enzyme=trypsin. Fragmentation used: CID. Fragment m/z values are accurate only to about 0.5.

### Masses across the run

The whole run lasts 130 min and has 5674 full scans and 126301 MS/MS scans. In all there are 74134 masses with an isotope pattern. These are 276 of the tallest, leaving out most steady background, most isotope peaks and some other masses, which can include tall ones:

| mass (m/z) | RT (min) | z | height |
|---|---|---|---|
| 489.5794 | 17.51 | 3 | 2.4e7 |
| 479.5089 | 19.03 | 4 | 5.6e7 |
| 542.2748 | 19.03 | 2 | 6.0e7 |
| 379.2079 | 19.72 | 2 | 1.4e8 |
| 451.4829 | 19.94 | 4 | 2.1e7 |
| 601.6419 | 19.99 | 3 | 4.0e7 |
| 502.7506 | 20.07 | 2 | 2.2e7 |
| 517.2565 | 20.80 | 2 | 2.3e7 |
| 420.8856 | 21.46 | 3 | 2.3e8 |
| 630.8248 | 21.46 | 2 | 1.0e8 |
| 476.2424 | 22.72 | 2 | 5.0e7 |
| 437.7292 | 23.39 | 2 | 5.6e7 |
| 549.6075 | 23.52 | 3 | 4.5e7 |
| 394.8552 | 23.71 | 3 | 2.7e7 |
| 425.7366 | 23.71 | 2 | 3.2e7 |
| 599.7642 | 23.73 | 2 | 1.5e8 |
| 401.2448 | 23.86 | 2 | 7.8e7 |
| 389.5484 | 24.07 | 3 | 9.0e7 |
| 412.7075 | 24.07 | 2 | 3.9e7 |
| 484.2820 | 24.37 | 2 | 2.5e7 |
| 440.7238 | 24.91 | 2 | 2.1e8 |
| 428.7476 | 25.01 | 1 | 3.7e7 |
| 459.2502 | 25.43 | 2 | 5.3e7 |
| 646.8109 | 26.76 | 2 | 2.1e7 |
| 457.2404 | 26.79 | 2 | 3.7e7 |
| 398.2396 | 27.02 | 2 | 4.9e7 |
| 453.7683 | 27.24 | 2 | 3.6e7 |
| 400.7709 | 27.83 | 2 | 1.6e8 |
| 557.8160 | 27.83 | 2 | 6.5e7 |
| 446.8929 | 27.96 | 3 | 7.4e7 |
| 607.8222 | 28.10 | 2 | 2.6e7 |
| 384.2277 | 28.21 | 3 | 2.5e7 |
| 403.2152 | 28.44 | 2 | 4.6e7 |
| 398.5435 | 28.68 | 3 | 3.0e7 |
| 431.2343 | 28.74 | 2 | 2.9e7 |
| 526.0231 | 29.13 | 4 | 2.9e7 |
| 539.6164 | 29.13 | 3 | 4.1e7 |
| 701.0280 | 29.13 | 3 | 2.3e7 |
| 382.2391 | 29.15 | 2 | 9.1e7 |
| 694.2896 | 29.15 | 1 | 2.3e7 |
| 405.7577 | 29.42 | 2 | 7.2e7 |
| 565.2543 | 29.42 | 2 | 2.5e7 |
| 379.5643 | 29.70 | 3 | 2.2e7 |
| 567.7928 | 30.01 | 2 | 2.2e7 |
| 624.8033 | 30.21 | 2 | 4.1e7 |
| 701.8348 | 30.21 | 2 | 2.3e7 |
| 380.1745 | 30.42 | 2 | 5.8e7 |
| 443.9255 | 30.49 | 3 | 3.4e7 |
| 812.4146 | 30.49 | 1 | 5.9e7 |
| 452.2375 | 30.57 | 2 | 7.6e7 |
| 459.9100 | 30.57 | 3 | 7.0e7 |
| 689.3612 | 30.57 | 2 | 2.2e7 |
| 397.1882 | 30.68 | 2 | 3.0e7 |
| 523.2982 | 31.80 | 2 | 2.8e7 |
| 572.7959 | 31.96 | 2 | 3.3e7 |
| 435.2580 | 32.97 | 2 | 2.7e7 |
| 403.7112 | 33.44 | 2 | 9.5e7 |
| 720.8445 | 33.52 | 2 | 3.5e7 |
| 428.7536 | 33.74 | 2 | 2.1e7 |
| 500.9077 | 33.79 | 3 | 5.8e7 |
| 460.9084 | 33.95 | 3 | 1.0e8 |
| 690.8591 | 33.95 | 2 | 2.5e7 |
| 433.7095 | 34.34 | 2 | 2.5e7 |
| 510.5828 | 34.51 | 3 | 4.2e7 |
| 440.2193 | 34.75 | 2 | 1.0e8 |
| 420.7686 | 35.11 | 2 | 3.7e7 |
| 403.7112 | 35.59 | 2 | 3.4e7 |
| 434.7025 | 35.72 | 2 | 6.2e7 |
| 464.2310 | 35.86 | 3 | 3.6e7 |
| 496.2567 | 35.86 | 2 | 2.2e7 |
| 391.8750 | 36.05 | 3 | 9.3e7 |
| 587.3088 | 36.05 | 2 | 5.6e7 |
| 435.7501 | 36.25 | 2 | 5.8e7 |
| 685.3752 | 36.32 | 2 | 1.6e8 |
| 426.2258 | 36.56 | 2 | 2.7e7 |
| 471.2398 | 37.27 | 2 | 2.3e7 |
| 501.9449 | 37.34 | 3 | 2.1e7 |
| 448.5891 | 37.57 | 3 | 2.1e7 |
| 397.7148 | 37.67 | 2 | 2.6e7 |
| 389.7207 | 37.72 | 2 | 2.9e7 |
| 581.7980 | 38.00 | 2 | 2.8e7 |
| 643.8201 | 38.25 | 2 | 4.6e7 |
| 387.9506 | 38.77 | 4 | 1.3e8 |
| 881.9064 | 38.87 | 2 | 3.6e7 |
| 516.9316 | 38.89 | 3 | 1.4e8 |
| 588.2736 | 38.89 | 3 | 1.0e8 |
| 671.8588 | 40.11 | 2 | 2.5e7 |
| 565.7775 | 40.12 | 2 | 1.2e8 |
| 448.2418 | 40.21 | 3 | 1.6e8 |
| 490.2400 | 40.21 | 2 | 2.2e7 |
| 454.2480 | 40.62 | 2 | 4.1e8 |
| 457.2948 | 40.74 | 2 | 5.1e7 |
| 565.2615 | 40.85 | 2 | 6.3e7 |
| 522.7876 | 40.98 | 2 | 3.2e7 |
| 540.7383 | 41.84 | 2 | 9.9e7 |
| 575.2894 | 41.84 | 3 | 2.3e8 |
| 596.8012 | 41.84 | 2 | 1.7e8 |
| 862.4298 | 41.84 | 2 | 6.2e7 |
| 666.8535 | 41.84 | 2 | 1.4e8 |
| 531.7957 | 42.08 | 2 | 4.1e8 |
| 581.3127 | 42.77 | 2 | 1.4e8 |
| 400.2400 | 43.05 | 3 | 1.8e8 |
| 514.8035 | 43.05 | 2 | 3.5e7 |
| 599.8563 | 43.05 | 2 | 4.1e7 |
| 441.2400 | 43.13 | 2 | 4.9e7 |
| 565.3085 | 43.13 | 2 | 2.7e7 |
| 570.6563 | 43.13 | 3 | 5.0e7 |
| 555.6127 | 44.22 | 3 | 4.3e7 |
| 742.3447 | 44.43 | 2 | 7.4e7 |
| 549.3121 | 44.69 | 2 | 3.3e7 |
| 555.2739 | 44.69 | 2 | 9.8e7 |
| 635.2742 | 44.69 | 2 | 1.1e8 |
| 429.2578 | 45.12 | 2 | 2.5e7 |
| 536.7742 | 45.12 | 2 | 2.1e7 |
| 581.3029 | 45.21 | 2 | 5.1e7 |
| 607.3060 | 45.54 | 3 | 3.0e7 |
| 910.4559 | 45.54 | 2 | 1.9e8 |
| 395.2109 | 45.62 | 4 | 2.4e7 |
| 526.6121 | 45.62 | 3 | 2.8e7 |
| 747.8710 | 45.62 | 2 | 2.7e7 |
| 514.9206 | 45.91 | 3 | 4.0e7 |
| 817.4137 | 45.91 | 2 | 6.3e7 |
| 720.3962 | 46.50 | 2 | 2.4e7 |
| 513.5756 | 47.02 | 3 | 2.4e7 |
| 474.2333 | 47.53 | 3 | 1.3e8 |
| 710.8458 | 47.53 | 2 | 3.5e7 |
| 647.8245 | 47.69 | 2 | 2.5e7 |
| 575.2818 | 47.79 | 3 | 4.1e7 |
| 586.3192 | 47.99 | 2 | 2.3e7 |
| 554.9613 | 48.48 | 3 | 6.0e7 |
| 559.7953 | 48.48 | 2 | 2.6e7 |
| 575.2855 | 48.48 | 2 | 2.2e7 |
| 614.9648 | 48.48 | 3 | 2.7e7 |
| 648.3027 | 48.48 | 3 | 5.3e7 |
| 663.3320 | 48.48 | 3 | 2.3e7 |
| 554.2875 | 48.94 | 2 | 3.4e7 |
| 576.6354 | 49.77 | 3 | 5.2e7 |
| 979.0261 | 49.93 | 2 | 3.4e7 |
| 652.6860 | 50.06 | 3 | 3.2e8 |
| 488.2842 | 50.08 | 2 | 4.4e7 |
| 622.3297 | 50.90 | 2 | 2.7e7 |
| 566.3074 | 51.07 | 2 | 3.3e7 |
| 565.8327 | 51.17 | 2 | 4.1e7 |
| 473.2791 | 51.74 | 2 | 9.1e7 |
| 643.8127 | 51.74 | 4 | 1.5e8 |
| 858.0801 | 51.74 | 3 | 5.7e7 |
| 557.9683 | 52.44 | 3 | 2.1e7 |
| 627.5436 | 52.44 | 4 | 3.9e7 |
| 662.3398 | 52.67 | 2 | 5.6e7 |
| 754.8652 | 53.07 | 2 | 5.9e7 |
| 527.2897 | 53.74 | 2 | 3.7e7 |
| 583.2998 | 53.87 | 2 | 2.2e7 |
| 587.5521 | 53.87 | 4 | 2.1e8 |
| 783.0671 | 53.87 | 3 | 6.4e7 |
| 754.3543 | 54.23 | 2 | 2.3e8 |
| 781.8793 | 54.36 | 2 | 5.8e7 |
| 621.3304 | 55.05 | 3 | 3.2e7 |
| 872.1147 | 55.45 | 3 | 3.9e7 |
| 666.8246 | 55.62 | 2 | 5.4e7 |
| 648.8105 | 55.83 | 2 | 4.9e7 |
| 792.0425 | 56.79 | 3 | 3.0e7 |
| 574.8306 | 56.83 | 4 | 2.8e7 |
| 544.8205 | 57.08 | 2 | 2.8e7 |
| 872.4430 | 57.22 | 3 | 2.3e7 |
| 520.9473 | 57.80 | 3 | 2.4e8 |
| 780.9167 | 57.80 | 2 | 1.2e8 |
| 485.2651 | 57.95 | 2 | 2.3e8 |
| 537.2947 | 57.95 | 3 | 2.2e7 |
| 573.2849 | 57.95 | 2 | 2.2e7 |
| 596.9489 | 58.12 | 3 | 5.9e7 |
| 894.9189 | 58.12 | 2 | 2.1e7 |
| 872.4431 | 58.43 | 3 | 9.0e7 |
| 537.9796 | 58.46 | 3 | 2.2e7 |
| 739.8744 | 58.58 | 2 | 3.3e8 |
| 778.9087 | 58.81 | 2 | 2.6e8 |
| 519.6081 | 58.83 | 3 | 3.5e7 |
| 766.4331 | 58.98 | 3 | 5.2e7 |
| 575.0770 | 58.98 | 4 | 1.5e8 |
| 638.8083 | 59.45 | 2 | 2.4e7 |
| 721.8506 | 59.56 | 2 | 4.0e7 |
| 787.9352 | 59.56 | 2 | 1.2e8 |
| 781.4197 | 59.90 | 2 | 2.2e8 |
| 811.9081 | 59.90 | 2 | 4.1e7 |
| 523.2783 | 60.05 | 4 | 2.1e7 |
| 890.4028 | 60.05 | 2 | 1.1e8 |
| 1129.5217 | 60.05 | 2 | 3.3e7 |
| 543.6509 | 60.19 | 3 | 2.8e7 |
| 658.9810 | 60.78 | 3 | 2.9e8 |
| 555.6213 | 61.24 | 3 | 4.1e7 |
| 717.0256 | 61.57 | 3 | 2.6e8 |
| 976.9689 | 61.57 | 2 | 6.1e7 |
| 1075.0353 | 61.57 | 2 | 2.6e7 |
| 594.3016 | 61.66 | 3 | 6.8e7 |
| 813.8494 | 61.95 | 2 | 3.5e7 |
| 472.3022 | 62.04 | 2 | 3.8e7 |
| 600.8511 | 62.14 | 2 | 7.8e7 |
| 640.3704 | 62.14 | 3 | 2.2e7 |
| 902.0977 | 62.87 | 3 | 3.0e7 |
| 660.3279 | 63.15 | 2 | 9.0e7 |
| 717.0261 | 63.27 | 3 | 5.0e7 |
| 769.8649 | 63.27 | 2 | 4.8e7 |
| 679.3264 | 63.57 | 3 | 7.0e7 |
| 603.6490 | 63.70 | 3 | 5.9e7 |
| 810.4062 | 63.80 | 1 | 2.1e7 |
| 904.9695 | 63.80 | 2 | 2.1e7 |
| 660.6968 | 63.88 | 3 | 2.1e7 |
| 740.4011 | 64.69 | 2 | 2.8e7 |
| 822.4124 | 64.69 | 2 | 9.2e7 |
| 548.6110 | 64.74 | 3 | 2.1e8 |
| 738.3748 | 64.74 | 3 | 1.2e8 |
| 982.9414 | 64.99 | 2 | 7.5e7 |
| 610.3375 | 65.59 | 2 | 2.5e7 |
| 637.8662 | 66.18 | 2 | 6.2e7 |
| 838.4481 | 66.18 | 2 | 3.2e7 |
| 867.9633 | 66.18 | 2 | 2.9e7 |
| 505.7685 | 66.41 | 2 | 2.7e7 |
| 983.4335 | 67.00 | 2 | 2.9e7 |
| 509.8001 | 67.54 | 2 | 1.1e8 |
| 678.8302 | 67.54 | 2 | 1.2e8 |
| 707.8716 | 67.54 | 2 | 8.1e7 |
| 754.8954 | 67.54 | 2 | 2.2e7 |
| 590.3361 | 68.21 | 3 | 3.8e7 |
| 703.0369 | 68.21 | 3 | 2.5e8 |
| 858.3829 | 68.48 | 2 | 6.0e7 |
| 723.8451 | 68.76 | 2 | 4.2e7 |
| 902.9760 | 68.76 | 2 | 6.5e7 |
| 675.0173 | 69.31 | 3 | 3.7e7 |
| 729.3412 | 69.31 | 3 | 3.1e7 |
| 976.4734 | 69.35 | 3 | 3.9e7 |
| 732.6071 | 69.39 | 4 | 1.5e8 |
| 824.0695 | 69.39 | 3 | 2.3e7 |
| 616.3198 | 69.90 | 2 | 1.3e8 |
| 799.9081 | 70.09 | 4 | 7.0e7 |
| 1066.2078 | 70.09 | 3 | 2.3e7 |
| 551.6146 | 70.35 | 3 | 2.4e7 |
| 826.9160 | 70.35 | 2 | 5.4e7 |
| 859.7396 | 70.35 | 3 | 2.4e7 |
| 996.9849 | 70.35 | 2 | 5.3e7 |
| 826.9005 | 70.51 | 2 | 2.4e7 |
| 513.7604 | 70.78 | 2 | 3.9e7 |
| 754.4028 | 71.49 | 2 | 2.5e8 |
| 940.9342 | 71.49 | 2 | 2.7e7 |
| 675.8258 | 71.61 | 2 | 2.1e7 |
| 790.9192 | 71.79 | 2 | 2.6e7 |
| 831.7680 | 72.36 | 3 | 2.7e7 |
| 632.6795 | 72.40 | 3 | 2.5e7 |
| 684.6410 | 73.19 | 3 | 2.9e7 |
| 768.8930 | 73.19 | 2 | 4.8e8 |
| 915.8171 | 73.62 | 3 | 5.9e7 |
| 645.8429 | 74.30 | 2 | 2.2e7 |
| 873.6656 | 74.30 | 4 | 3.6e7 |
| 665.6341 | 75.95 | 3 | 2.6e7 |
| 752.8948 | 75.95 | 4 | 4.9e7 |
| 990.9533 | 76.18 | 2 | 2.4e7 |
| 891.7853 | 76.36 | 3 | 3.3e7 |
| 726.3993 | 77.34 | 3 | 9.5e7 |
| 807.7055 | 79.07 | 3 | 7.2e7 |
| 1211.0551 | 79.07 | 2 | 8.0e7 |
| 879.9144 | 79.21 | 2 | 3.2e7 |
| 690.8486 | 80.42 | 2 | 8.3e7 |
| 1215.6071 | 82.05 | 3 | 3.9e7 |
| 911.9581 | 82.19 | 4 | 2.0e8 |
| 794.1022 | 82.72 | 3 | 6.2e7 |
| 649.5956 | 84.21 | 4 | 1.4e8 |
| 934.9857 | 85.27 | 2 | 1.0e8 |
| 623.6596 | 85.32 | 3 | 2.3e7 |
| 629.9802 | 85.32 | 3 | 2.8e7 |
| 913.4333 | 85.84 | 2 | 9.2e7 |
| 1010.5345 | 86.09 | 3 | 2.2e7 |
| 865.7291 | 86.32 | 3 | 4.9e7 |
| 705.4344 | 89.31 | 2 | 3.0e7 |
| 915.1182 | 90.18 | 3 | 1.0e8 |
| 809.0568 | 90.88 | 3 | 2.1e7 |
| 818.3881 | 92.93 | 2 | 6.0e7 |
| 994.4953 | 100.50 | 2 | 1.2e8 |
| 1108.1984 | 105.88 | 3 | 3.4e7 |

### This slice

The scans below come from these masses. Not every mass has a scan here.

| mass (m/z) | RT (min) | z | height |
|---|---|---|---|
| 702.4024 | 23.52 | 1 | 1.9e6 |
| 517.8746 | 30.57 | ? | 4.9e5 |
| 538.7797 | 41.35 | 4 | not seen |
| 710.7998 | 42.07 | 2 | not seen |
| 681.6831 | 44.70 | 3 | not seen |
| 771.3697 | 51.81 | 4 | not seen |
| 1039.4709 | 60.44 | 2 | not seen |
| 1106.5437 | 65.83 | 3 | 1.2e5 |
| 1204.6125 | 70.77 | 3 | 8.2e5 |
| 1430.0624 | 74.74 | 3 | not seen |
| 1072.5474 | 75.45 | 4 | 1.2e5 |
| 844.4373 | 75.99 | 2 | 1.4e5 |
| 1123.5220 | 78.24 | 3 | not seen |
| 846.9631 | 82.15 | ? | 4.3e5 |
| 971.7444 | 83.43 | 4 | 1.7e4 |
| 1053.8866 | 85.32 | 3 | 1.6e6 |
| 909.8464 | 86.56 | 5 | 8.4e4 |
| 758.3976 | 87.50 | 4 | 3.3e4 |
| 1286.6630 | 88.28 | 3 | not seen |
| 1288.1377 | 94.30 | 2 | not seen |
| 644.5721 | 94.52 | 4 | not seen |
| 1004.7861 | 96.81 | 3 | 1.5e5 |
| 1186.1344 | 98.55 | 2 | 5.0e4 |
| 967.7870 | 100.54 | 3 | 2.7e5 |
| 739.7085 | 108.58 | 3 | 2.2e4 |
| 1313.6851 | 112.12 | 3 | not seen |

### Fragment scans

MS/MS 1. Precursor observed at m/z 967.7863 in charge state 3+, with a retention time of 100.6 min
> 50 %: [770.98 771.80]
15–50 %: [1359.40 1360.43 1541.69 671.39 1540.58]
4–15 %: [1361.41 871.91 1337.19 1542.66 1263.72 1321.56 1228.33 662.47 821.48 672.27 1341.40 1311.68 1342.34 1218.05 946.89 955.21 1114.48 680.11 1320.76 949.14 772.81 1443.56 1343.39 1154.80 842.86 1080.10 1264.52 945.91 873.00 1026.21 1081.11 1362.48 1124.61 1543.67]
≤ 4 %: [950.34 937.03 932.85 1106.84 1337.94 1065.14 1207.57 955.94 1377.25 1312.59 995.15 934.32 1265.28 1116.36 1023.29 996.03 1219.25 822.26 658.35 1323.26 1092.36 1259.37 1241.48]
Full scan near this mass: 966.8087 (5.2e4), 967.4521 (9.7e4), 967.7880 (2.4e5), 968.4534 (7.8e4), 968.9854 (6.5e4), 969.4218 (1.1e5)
Fragment assignments:
671.39 → b11-H2O 2+
1321.56 → b22 2+
1341.40 → b11-H2O
1342.34 → b11-H2O M+1
1359.40 → b11
1360.43 → b11 M+1
Putative peptide: DYWTYHGSFTTPPCEECIVWLLLK (0.70)

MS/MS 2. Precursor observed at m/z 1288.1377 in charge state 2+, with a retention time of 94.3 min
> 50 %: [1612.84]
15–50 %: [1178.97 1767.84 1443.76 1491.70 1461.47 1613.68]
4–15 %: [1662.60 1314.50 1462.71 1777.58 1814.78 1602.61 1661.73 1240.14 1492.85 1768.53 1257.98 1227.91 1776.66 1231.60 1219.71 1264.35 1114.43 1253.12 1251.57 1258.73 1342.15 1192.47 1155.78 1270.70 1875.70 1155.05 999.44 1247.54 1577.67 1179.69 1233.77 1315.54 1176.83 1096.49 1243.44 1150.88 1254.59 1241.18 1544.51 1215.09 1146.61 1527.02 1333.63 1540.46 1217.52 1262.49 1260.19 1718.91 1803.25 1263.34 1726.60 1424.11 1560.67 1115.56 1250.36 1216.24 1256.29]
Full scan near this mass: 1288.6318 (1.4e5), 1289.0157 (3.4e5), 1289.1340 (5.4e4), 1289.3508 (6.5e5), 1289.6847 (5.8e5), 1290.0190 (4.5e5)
Fragment assignments:
999.44 → y8
1096.49 → b11-H2O
1114.43 → b11
1115.56 → b11 M+1
1243.44 → b12-H2O
1314.50 → y11
1315.54 → y11 M+1
1461.47 → y12
1560.67 → y13
1661.73 → y14
1662.60 → y14 M+1
1776.66 → y15
1777.58 → y15 M+1
1875.70 → y16
Putative peptide: KVNAEGTVDTVFSEVC[Carbamidomethyl]TYLDSLK (0.90)

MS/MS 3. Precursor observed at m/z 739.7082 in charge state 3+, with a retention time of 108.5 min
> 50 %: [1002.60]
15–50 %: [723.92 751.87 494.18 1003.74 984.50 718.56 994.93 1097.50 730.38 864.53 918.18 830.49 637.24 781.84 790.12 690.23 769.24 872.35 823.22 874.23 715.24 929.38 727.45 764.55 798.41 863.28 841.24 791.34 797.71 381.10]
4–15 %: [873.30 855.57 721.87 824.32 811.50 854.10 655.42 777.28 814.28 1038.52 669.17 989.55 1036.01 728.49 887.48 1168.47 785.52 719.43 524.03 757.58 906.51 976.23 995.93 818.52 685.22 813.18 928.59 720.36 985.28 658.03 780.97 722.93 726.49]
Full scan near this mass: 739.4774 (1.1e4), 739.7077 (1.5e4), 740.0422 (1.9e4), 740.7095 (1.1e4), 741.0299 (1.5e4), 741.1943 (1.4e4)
Fragment assignments:
872.35 → y17 2+
906.51 → b17 2+
1002.60 → y19 2+
1036.01 → b20 2+
1038.52 → y10
Putative peptide: NVFLSPM[Oxidation]SISSALAMVFMGAK (0.60); else NVFLSPMSISSALAM[Oxidation]VFMGAK (0.25)
Localization is not certain.

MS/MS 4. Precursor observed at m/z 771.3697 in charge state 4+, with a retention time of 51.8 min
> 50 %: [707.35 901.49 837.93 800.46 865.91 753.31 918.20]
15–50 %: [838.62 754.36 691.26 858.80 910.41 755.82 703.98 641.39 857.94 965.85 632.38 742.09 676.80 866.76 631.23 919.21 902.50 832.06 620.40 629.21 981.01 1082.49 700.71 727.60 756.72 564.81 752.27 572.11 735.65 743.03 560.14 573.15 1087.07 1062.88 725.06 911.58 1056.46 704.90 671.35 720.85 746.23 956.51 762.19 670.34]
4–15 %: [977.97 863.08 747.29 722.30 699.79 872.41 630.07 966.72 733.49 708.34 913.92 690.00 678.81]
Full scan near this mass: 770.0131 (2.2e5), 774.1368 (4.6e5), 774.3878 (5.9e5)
Fragment assignments:
707.35 → y13 2+
800.46 → y15 2+
837.93 → y23 3+
865.91 → y16 2+
901.49 → y17 2+
910.41 → b9
911.58 → b9 M+1
918.20 → y26 3+
965.85 → y18 2+
977.97 → b19 2+
1087.07 → y20 2+
Putative peptide: SKDPGSPQLNQEAMADGVEGTPWSAEKPR (0.90)

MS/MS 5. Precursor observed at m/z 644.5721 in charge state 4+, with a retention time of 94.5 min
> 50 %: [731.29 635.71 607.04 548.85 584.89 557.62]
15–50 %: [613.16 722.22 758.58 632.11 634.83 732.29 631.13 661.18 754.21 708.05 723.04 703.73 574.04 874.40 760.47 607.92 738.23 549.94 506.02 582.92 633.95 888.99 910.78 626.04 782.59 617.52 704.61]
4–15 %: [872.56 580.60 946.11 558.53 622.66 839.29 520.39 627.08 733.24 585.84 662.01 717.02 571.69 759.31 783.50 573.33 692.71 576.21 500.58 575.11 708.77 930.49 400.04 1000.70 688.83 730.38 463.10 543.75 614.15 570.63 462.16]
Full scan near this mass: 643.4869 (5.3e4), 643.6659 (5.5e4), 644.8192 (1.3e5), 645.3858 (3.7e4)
Fragment assignments:
462.16 → y4
548.85 → b11-H2O 2+
557.62 → b11 2+
731.29 → y12 2+
738.23 → y6
839.29 → y7
888.99 → y15 2+
Putative peptide: KVNAEGTVDTVFSEVC[Carbamidomethyl]TYLDSLK (0.90)

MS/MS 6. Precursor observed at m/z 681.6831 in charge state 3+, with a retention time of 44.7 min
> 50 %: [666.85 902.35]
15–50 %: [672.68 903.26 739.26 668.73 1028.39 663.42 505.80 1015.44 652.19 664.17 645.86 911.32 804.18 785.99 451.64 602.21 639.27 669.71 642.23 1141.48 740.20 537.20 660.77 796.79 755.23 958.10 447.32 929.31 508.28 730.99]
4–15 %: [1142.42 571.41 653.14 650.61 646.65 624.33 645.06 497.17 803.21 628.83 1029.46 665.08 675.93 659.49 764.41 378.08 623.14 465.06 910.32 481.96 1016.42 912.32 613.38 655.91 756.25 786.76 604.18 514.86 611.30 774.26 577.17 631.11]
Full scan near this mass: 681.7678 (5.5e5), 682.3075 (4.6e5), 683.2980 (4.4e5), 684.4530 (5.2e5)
Fragment assignments:
378.08 → b6 2+
451.64 → y7 2+
465.06 → b8 2+
505.80 → y13 3+ or b9-H2O 2+
508.28 → y8 2+
514.86 → b9 2+
537.20 → y4
571.41 → b10 2+
642.23 → b5
645.06 → y11 2+
652.19 → y5
653.14 → y5 M+1
739.26 → y6
740.20 → y6 M+1
755.23 → b6
756.25 → b6 M+1
902.35 → y7
903.26 → y7 M+1
911.32 → b8-H2O
912.32 → b8-H2O M+1
929.31 → b8
1015.44 → y8
1016.42 → y8 M+1
1028.39 → b9
1029.46 → b9 M+1
1141.48 → b10
1142.42 → b10 M+1
Putative peptide: RNQENISSVLYSDSFRK (0.99)

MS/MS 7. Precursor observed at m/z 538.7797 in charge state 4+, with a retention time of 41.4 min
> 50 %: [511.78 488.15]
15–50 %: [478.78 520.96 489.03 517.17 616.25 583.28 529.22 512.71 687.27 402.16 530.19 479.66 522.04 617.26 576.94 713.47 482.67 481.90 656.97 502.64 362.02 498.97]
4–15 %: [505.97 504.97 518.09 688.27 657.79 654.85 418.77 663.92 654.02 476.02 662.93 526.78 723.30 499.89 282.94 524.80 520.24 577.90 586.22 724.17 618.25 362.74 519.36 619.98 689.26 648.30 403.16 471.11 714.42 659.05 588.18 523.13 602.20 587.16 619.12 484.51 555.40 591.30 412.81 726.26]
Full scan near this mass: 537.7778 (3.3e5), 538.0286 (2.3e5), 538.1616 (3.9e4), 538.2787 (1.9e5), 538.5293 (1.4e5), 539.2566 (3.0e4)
Fragment assignments: nothing assigned
Putative peptide: none found

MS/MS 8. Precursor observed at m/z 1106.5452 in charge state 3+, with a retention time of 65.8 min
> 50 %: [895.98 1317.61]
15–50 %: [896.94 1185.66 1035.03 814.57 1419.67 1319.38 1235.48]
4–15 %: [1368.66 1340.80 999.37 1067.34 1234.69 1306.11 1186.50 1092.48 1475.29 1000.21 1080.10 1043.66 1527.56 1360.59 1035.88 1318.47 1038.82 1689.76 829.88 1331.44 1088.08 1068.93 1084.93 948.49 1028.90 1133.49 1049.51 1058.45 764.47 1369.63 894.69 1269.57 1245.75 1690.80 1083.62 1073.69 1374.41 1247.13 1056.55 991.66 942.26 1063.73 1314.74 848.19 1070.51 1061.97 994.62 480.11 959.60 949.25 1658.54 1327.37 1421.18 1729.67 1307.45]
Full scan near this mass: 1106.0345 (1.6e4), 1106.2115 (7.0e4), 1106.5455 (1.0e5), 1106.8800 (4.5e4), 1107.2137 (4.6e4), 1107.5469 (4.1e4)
Fragment assignments:
480.11 → b4
814.57 → y14 2+
1035.03 → y28 3+
1067.34 → y29-H2O 3+
1070.51 → y9-NH3
1083.62 → y20-H2O 2+
1092.48 → y20 2+
1133.49 → b10
1185.66 → y21 2+
1234.69 → y10
1235.48 → y22 2+
1317.61 → b24 2+
1368.66 → y25 2+
1374.41 → b25 2+
1419.67 → y26 2+
1689.76 → b16
1690.80 → b16 M+1
Putative peptide: VDHQTGPIVWGEPGTN[Deamidated]GQHAFYQLIHQGTK selected as M+1 (0.90)

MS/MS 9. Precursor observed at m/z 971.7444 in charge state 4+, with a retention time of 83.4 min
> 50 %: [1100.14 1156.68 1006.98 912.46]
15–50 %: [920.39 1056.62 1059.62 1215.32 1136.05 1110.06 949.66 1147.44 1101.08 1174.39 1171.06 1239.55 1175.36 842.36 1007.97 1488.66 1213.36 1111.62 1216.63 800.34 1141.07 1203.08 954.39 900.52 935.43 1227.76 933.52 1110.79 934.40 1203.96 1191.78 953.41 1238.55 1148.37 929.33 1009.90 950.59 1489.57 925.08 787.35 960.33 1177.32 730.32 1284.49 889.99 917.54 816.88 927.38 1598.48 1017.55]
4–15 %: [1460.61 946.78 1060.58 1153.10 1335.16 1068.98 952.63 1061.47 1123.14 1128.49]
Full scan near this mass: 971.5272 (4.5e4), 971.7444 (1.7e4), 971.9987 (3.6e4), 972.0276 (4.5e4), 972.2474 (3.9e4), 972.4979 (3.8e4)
Fragment assignments:
953.41 → b10-NH3
1006.98 → y19 2+
1056.62 → y20 2+
1100.14 → y21 2+
1156.68 → y22 2+
1213.36 → y23 2+
1215.32 → y35 3+
1216.63 → b12
1239.55 → y11
1335.16 → y26 2+
Putative peptide: GLAADQTEALFVGDAILSVNGEDLSSATHDEAVQALKK (0.90)

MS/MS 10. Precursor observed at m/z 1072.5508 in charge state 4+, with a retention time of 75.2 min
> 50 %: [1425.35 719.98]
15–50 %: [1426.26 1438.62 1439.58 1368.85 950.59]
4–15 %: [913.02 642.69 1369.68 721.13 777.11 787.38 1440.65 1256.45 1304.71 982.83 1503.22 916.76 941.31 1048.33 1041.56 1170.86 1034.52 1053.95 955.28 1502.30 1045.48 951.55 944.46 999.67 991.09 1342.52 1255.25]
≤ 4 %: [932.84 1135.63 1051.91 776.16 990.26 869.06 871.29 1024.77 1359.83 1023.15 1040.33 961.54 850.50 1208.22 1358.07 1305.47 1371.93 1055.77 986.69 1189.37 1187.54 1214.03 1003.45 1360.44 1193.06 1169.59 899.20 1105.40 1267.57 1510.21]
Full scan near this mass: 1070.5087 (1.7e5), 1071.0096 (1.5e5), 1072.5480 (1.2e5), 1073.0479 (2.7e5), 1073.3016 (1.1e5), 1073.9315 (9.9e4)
Fragment assignments:
642.69 → y12 2+
719.98 → y14 2+
913.02 → b24 3+
950.59 → b25 3+
1187.54 → y11
1255.25 → b22 2+
1304.71 → b23 2+
1368.85 → b24 2+
1425.35 → b25 2+
1438.62 → y14
1439.58 → y14 M+1
1502.30 → b27 2+
Putative peptide: LQAIHLEGEKEIVIYQDDLEGDVQIPGPPTNVQASEVSR (0.98)

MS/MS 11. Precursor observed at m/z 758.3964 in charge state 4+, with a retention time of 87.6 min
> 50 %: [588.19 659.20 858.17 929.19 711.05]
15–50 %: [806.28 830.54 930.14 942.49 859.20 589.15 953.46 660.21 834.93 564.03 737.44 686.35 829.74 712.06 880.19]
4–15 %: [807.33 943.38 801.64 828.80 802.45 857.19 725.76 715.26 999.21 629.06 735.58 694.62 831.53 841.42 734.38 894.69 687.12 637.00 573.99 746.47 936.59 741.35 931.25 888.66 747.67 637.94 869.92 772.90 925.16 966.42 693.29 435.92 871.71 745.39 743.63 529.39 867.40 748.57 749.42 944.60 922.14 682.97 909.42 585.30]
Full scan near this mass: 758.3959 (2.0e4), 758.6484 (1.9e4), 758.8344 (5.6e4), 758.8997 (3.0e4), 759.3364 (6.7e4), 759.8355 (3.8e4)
Fragment assignments:
529.39 → b5
694.62 → y12 2+
715.26 → b14 2+
734.38 → b15-H2O 2+
741.35 → b7
830.54 → y16 2+
834.93 → y24 3+
880.19 → y17 2+
936.59 → y18 2+
Putative peptide: ELASQPDVDGFLVGGASLKPEFVDIIN[Deamidated]AK (0.60)

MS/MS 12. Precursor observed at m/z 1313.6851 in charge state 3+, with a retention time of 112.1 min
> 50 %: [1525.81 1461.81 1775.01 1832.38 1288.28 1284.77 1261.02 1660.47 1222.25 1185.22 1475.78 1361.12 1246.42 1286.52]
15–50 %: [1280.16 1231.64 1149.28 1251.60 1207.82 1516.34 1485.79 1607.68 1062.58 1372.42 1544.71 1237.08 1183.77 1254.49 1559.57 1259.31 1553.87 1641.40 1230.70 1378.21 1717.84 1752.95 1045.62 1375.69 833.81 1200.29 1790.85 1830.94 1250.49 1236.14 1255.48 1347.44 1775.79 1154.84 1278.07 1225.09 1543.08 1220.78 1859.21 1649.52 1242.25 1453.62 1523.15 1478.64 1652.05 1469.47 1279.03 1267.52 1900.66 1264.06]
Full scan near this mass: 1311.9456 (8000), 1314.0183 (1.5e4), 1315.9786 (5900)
Fragment assignments: nothing assigned
Putative peptide: unassigned

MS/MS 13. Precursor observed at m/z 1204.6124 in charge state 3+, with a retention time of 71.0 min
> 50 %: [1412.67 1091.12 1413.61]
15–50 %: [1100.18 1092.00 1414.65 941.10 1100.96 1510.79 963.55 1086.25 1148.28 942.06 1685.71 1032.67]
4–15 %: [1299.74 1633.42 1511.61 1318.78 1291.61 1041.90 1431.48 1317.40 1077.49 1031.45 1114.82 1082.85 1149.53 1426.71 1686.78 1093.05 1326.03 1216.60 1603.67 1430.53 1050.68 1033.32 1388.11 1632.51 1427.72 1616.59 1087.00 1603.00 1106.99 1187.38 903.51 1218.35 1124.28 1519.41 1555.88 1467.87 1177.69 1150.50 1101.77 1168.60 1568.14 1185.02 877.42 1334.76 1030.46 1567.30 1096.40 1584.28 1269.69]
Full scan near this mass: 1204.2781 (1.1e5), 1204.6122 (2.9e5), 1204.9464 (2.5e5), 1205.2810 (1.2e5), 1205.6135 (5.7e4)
Fragment assignments:
877.42 → b16 2+
963.55 → b18 2+
1030.46 → y11
1050.68 → b20 2+
1091.12 → y22 2+
1100.18 → b21 2+
1148.28 → b22 2+
1216.60 → y12
1218.35 → b11
1317.40 → b12
1318.78 → y26 2+
1334.76 → b25 2+
1412.67 → y14 or b27 2+
1430.53 → b13
1510.79 → y29 2+
1567.30 → y30 2+
1616.59 → b15
1685.71 → y17
1686.78 → y17 M+1
Putative peptide: LGVHALSC[Carbamidomethyl]HGWVLGEHGDSSVPVWSGVNVAGVSLK selected as M+1 (0.90)

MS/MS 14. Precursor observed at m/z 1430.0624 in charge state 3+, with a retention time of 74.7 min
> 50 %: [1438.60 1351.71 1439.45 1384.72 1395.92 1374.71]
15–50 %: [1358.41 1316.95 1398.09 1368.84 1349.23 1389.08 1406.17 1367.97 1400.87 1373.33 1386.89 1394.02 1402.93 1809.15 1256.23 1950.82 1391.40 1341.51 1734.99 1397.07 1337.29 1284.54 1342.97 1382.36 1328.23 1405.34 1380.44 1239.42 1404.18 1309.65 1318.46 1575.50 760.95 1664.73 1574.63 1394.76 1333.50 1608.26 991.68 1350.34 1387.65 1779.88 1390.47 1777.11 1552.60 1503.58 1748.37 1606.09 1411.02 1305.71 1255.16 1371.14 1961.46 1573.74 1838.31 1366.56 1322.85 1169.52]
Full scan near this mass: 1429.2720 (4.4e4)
Fragment assignments:
1169.52 → y11-H2O or b20 2+
1255.16 → b22 2+
1284.54 → y12
1309.65 → b36 3+
1341.51 → y13
1368.84 → b24 2+
1438.60 → y14
1439.45 → y14 M+1
1573.74 → b14
1574.63 → b14 M+1
1950.82 → y19
Putative peptide: LQAIHLEGEKEIVIYQDDLEGDVQIPGPPTNVQASEVSR selected as M+1 (0.50)

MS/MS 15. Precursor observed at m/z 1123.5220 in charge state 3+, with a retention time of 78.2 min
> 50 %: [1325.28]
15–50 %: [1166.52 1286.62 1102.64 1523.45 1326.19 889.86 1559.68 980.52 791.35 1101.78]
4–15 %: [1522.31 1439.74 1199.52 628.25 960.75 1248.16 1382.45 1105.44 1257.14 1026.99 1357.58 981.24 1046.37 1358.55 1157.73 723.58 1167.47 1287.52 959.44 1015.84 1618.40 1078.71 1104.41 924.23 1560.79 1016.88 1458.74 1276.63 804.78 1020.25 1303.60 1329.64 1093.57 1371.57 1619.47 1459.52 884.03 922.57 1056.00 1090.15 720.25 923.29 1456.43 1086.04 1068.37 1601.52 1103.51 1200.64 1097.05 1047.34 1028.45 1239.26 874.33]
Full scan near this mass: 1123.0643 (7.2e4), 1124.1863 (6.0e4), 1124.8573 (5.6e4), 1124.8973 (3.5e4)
Fragment assignments:
791.35 → y8
980.52 → b8
1086.04 → y30 3+
1325.28 → y25 2+ or b24 2+
1329.64 → y13
1382.45 → y26 2+ or b26 2+
1439.74 → b13 or b27 2+
Putative peptide: LEEM[Oxidation]SNIFQ[Deamidated]SSGVENYPPEPKSPAGGN[Deamidated]EKSK (0.30); else LEEM[Oxidation]SNIFQSSGVEN[Deamidated]YPPEPKSPAGGN[Deamidated]EKSK (0.25); else LEEM[Oxidation]SN[Deamidated]IFQSSGVENYPPEPKSPAGGN[Deamidated]EKSK (0.15)
Localization is not certain.

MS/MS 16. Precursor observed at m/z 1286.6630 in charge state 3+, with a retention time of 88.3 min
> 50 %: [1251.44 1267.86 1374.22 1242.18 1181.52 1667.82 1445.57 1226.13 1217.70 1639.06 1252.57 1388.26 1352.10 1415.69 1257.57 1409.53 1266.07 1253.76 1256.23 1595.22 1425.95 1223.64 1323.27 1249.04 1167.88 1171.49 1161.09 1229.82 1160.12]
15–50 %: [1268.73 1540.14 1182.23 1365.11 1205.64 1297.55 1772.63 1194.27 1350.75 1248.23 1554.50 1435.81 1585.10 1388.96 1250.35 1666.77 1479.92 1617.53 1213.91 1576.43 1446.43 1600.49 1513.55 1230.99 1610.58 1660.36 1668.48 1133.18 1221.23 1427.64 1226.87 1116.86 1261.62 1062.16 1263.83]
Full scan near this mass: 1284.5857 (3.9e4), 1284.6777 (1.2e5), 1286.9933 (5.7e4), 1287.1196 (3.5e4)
Fragment assignments: nothing assigned
Putative peptide: no peptide assigned

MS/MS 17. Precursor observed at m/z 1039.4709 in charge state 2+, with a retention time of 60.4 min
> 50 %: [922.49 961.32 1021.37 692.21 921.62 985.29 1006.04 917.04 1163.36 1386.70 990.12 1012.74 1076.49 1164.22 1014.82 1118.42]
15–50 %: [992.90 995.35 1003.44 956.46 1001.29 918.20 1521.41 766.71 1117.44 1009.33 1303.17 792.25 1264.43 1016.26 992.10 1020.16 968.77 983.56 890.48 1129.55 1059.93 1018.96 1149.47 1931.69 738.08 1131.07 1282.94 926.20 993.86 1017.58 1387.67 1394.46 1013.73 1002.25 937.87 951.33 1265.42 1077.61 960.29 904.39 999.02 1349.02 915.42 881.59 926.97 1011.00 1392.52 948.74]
Fragment assignments:
692.21 → y6
904.39 → y8
915.42 → b8
926.20 → y17 2+
961.32 → y9
1076.49 → y10
1077.61 → y10 M+1
1117.44 → b10
1163.36 → y11
1164.22 → y11 M+1
1264.43 → y12
1265.42 → y12 M+1
1392.52 → y13
1521.41 → y14
1931.69 → b18
Putative peptide: LLMQAEQTSDGPDPCDMVK (0.90)

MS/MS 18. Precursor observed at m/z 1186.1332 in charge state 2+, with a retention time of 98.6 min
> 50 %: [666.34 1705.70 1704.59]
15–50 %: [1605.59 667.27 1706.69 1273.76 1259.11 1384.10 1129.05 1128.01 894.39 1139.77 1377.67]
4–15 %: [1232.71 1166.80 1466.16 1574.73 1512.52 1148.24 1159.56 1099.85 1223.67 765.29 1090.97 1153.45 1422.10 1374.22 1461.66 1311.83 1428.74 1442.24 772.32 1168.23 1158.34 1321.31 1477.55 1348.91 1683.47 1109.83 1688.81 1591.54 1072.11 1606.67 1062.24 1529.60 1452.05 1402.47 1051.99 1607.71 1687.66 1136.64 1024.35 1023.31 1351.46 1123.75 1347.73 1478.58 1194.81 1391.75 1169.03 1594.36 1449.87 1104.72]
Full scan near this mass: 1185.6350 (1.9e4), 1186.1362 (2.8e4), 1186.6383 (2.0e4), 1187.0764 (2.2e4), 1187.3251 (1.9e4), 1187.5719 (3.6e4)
Fragment assignments:
666.34 → y6
667.27 → y6 M+1
765.29 → y7
894.39 → y8
1023.31 → y9
1129.05 → y19 2+
1136.64 → y10
1347.73 → b11
1477.55 → y13-NH3
1478.58 → y13-NH3 M+1
1605.59 → b13
1606.67 → b13 M+1
1687.66 → b14-NH3
1688.81 → b14-NH3 M+1
1704.59 → b14
1705.70 → b14 M+1
Putative peptide: LLFLFLEDNELEEVPSPLPR selected as M+1 (0.60); else LLFLFLEDN[Deamidated]ELEEVPSPLPR (0.10)
The extra dalton could be deamidation or an isotope peak.

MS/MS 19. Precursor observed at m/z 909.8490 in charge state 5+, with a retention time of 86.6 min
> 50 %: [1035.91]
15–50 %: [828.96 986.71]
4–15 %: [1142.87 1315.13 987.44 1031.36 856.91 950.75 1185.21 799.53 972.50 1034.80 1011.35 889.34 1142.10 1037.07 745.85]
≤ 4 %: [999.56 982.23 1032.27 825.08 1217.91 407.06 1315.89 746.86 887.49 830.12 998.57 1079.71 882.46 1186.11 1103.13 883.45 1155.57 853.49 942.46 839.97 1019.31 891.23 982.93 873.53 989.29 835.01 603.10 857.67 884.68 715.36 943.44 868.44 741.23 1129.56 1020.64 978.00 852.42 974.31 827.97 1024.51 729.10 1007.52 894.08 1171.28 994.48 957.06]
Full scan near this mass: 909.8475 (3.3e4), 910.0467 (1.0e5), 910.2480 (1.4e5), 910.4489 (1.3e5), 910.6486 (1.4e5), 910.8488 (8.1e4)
Fragment assignments:
407.06 → b4
1024.51 → y8
1315.13 → y34 3+
Putative peptide: YGGEPVGSFVQPC[Carbamidomethyl]LRPLMPAIAHALFMDITHDNEC[Carbamidomethyl]PIVHR (0.90)

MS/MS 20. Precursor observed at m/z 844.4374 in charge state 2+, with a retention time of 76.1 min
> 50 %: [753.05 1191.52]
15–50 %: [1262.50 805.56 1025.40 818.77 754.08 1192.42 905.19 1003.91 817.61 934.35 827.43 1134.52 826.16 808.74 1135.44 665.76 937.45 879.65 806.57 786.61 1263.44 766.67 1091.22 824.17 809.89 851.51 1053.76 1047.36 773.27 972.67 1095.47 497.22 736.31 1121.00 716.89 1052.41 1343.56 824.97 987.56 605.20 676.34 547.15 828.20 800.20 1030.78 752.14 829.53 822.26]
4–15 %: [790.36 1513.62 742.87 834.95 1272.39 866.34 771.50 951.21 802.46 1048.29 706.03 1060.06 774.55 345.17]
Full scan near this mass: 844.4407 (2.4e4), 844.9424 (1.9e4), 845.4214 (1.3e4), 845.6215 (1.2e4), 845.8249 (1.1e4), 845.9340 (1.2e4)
Fragment assignments:
345.17 → y3
497.22 → b6
547.15 → y5
676.34 → y6
716.89 → y14 2+
736.31 → b9-H2O
805.56 → y7
806.57 → y7 M+1
934.35 → y8
1047.36 → y9
1048.29 → y9 M+1
1134.52 → y10
1191.52 → y11
1192.42 → y11 M+1
1262.50 → y12
1263.44 → y12 M+1
1343.56 → b14
1513.62 → b16
Putative peptide: LAAGLAGSLEEQ[Deamidated]MAGLR (0.98)

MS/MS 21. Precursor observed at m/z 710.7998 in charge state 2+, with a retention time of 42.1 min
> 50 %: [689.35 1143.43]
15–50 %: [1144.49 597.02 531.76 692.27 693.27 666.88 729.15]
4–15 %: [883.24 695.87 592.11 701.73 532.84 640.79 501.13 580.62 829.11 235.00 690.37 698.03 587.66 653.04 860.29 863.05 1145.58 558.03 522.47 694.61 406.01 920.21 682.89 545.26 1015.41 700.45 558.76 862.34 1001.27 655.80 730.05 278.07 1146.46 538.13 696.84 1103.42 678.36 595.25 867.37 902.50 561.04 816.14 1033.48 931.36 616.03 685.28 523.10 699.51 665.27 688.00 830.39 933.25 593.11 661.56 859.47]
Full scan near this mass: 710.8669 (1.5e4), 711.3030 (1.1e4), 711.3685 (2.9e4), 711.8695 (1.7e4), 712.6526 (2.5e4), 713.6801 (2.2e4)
Fragment assignments:
406.01 → y3
561.04 → b5
587.66 → y9-H2O 2+
592.11 → y4
593.11 → y4 M+1
597.02 → y9 2+
692.27 → b6
701.73 → precursor-H2O 2+
729.15 → y5
730.05 → y5 M+1
829.11 → b7
860.29 → y6
931.36 → y7
Putative peptide: LDC[Carbamidomethyl]TAMHWAC[Carbamidomethyl]R (0.90)

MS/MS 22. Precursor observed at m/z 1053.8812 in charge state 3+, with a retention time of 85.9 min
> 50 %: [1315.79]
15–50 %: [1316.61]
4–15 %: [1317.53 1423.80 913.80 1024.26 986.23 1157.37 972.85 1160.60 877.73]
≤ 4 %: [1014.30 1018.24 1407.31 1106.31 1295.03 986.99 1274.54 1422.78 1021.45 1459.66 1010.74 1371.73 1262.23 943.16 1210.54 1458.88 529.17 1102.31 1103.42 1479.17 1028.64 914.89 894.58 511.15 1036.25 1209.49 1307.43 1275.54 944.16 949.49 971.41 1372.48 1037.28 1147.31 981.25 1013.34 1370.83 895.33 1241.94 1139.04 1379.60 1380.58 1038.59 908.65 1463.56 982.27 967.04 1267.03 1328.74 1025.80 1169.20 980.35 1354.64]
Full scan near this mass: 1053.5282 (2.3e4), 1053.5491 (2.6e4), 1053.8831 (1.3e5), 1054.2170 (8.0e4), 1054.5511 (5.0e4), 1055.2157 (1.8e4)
Fragment assignments:
529.17 → b5
894.58 → y17 2+
1274.54 → y11
1275.54 → y11 M+1
1315.79 → y25 2+
1371.73 → b13
1407.31 → b27 2+
1458.88 → y28 2+
Putative peptide: ELASQPDVDGFLVGGASLKPEFVDIIN[Deamidated]AKQ selected as M+1 (0.90)

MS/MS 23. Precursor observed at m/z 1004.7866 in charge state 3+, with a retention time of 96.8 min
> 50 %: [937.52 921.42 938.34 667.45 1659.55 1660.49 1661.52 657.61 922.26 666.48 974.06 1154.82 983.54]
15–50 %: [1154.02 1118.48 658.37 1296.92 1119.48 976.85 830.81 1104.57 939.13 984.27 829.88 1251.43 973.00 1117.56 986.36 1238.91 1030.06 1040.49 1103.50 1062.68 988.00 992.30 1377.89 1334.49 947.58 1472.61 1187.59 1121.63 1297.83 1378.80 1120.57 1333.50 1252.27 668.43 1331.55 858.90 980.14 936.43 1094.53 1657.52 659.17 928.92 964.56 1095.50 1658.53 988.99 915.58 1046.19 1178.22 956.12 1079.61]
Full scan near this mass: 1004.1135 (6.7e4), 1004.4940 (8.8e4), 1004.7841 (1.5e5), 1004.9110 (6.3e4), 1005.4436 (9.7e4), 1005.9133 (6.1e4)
Fragment assignments: nothing assigned
Putative peptide: unidentified

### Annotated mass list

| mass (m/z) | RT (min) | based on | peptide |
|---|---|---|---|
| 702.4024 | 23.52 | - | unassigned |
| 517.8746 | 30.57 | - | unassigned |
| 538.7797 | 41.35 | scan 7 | unassigned |
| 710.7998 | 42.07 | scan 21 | LDC[Carbamidomethyl]TAMHWAC[Carbamidomethyl]R |
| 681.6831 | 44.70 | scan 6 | RNQENISSVLYSDSFRK |
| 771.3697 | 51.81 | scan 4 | SKDPGSPQLNQEAMADGVEGTPWSAEKPR |
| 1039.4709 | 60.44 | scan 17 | LLMQAEQTSDGPDPCDMVK |
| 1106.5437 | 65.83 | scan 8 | VDHQTGPIVWGEPGTN[Deamidated]GQHAFYQLIHQGTK selected as M+1 |
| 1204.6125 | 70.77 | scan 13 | LGVHALSC[Carbamidomethyl]HGWVLGEHGDSSVPVWSGVNVAGVSLK selected as M+1 |
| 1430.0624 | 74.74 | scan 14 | LQAIHLEGEKEIVIYQDDLEGDVQIPGPPTNVQASEVSR selected as M+1 (uncertain) |
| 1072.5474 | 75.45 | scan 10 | LQAIHLEGEKEIVIYQDDLEGDVQIPGPPTNVQASEVSR |
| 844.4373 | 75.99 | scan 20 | LAAGLAGSLEEQ[Deamidated]MAGLR |
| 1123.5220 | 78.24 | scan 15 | LEEM[Oxidation]SNIFQ[Deamidated]SSGVENYPPEPKSPAGGN[Deamidated]EKSK (only a guess) |
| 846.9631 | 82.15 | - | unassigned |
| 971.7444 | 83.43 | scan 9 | GLAADQTEALFVGDAILSVNGEDLSSATHDEAVQALKK |
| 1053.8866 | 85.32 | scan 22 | ELASQPDVDGFLVGGASLKPEFVDIIN[Deamidated]AKQ selected as M+1 |
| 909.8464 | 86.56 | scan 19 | YGGEPVGSFVQPC[Carbamidomethyl]LRPLMPAIAHALFMDITHDNEC[Carbamidomethyl]PIVHR |
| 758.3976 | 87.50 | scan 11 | ELASQPDVDGFLVGGASLKPEFVDIIN[Deamidated]AK (uncertain) |
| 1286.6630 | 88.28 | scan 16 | unassigned |
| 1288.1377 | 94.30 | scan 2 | KVNAEGTVDTVFSEVC[Carbamidomethyl]TYLDSLK |
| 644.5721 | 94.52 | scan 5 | KVNAEGTVDTVFSEVC[Carbamidomethyl]TYLDSLK |
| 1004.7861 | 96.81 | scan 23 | unassigned |
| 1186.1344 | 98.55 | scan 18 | LLFLFLEDNELEEVPSPLPR selected as M+1 (uncertain) |
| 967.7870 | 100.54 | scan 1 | DYWTYHGSFTTPPCEECIVWLLLK (uncertain) |
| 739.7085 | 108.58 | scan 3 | NVFLSPM[Oxidation]SISSALAMVFMGAK (site uncertain) |
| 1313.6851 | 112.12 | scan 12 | unassigned |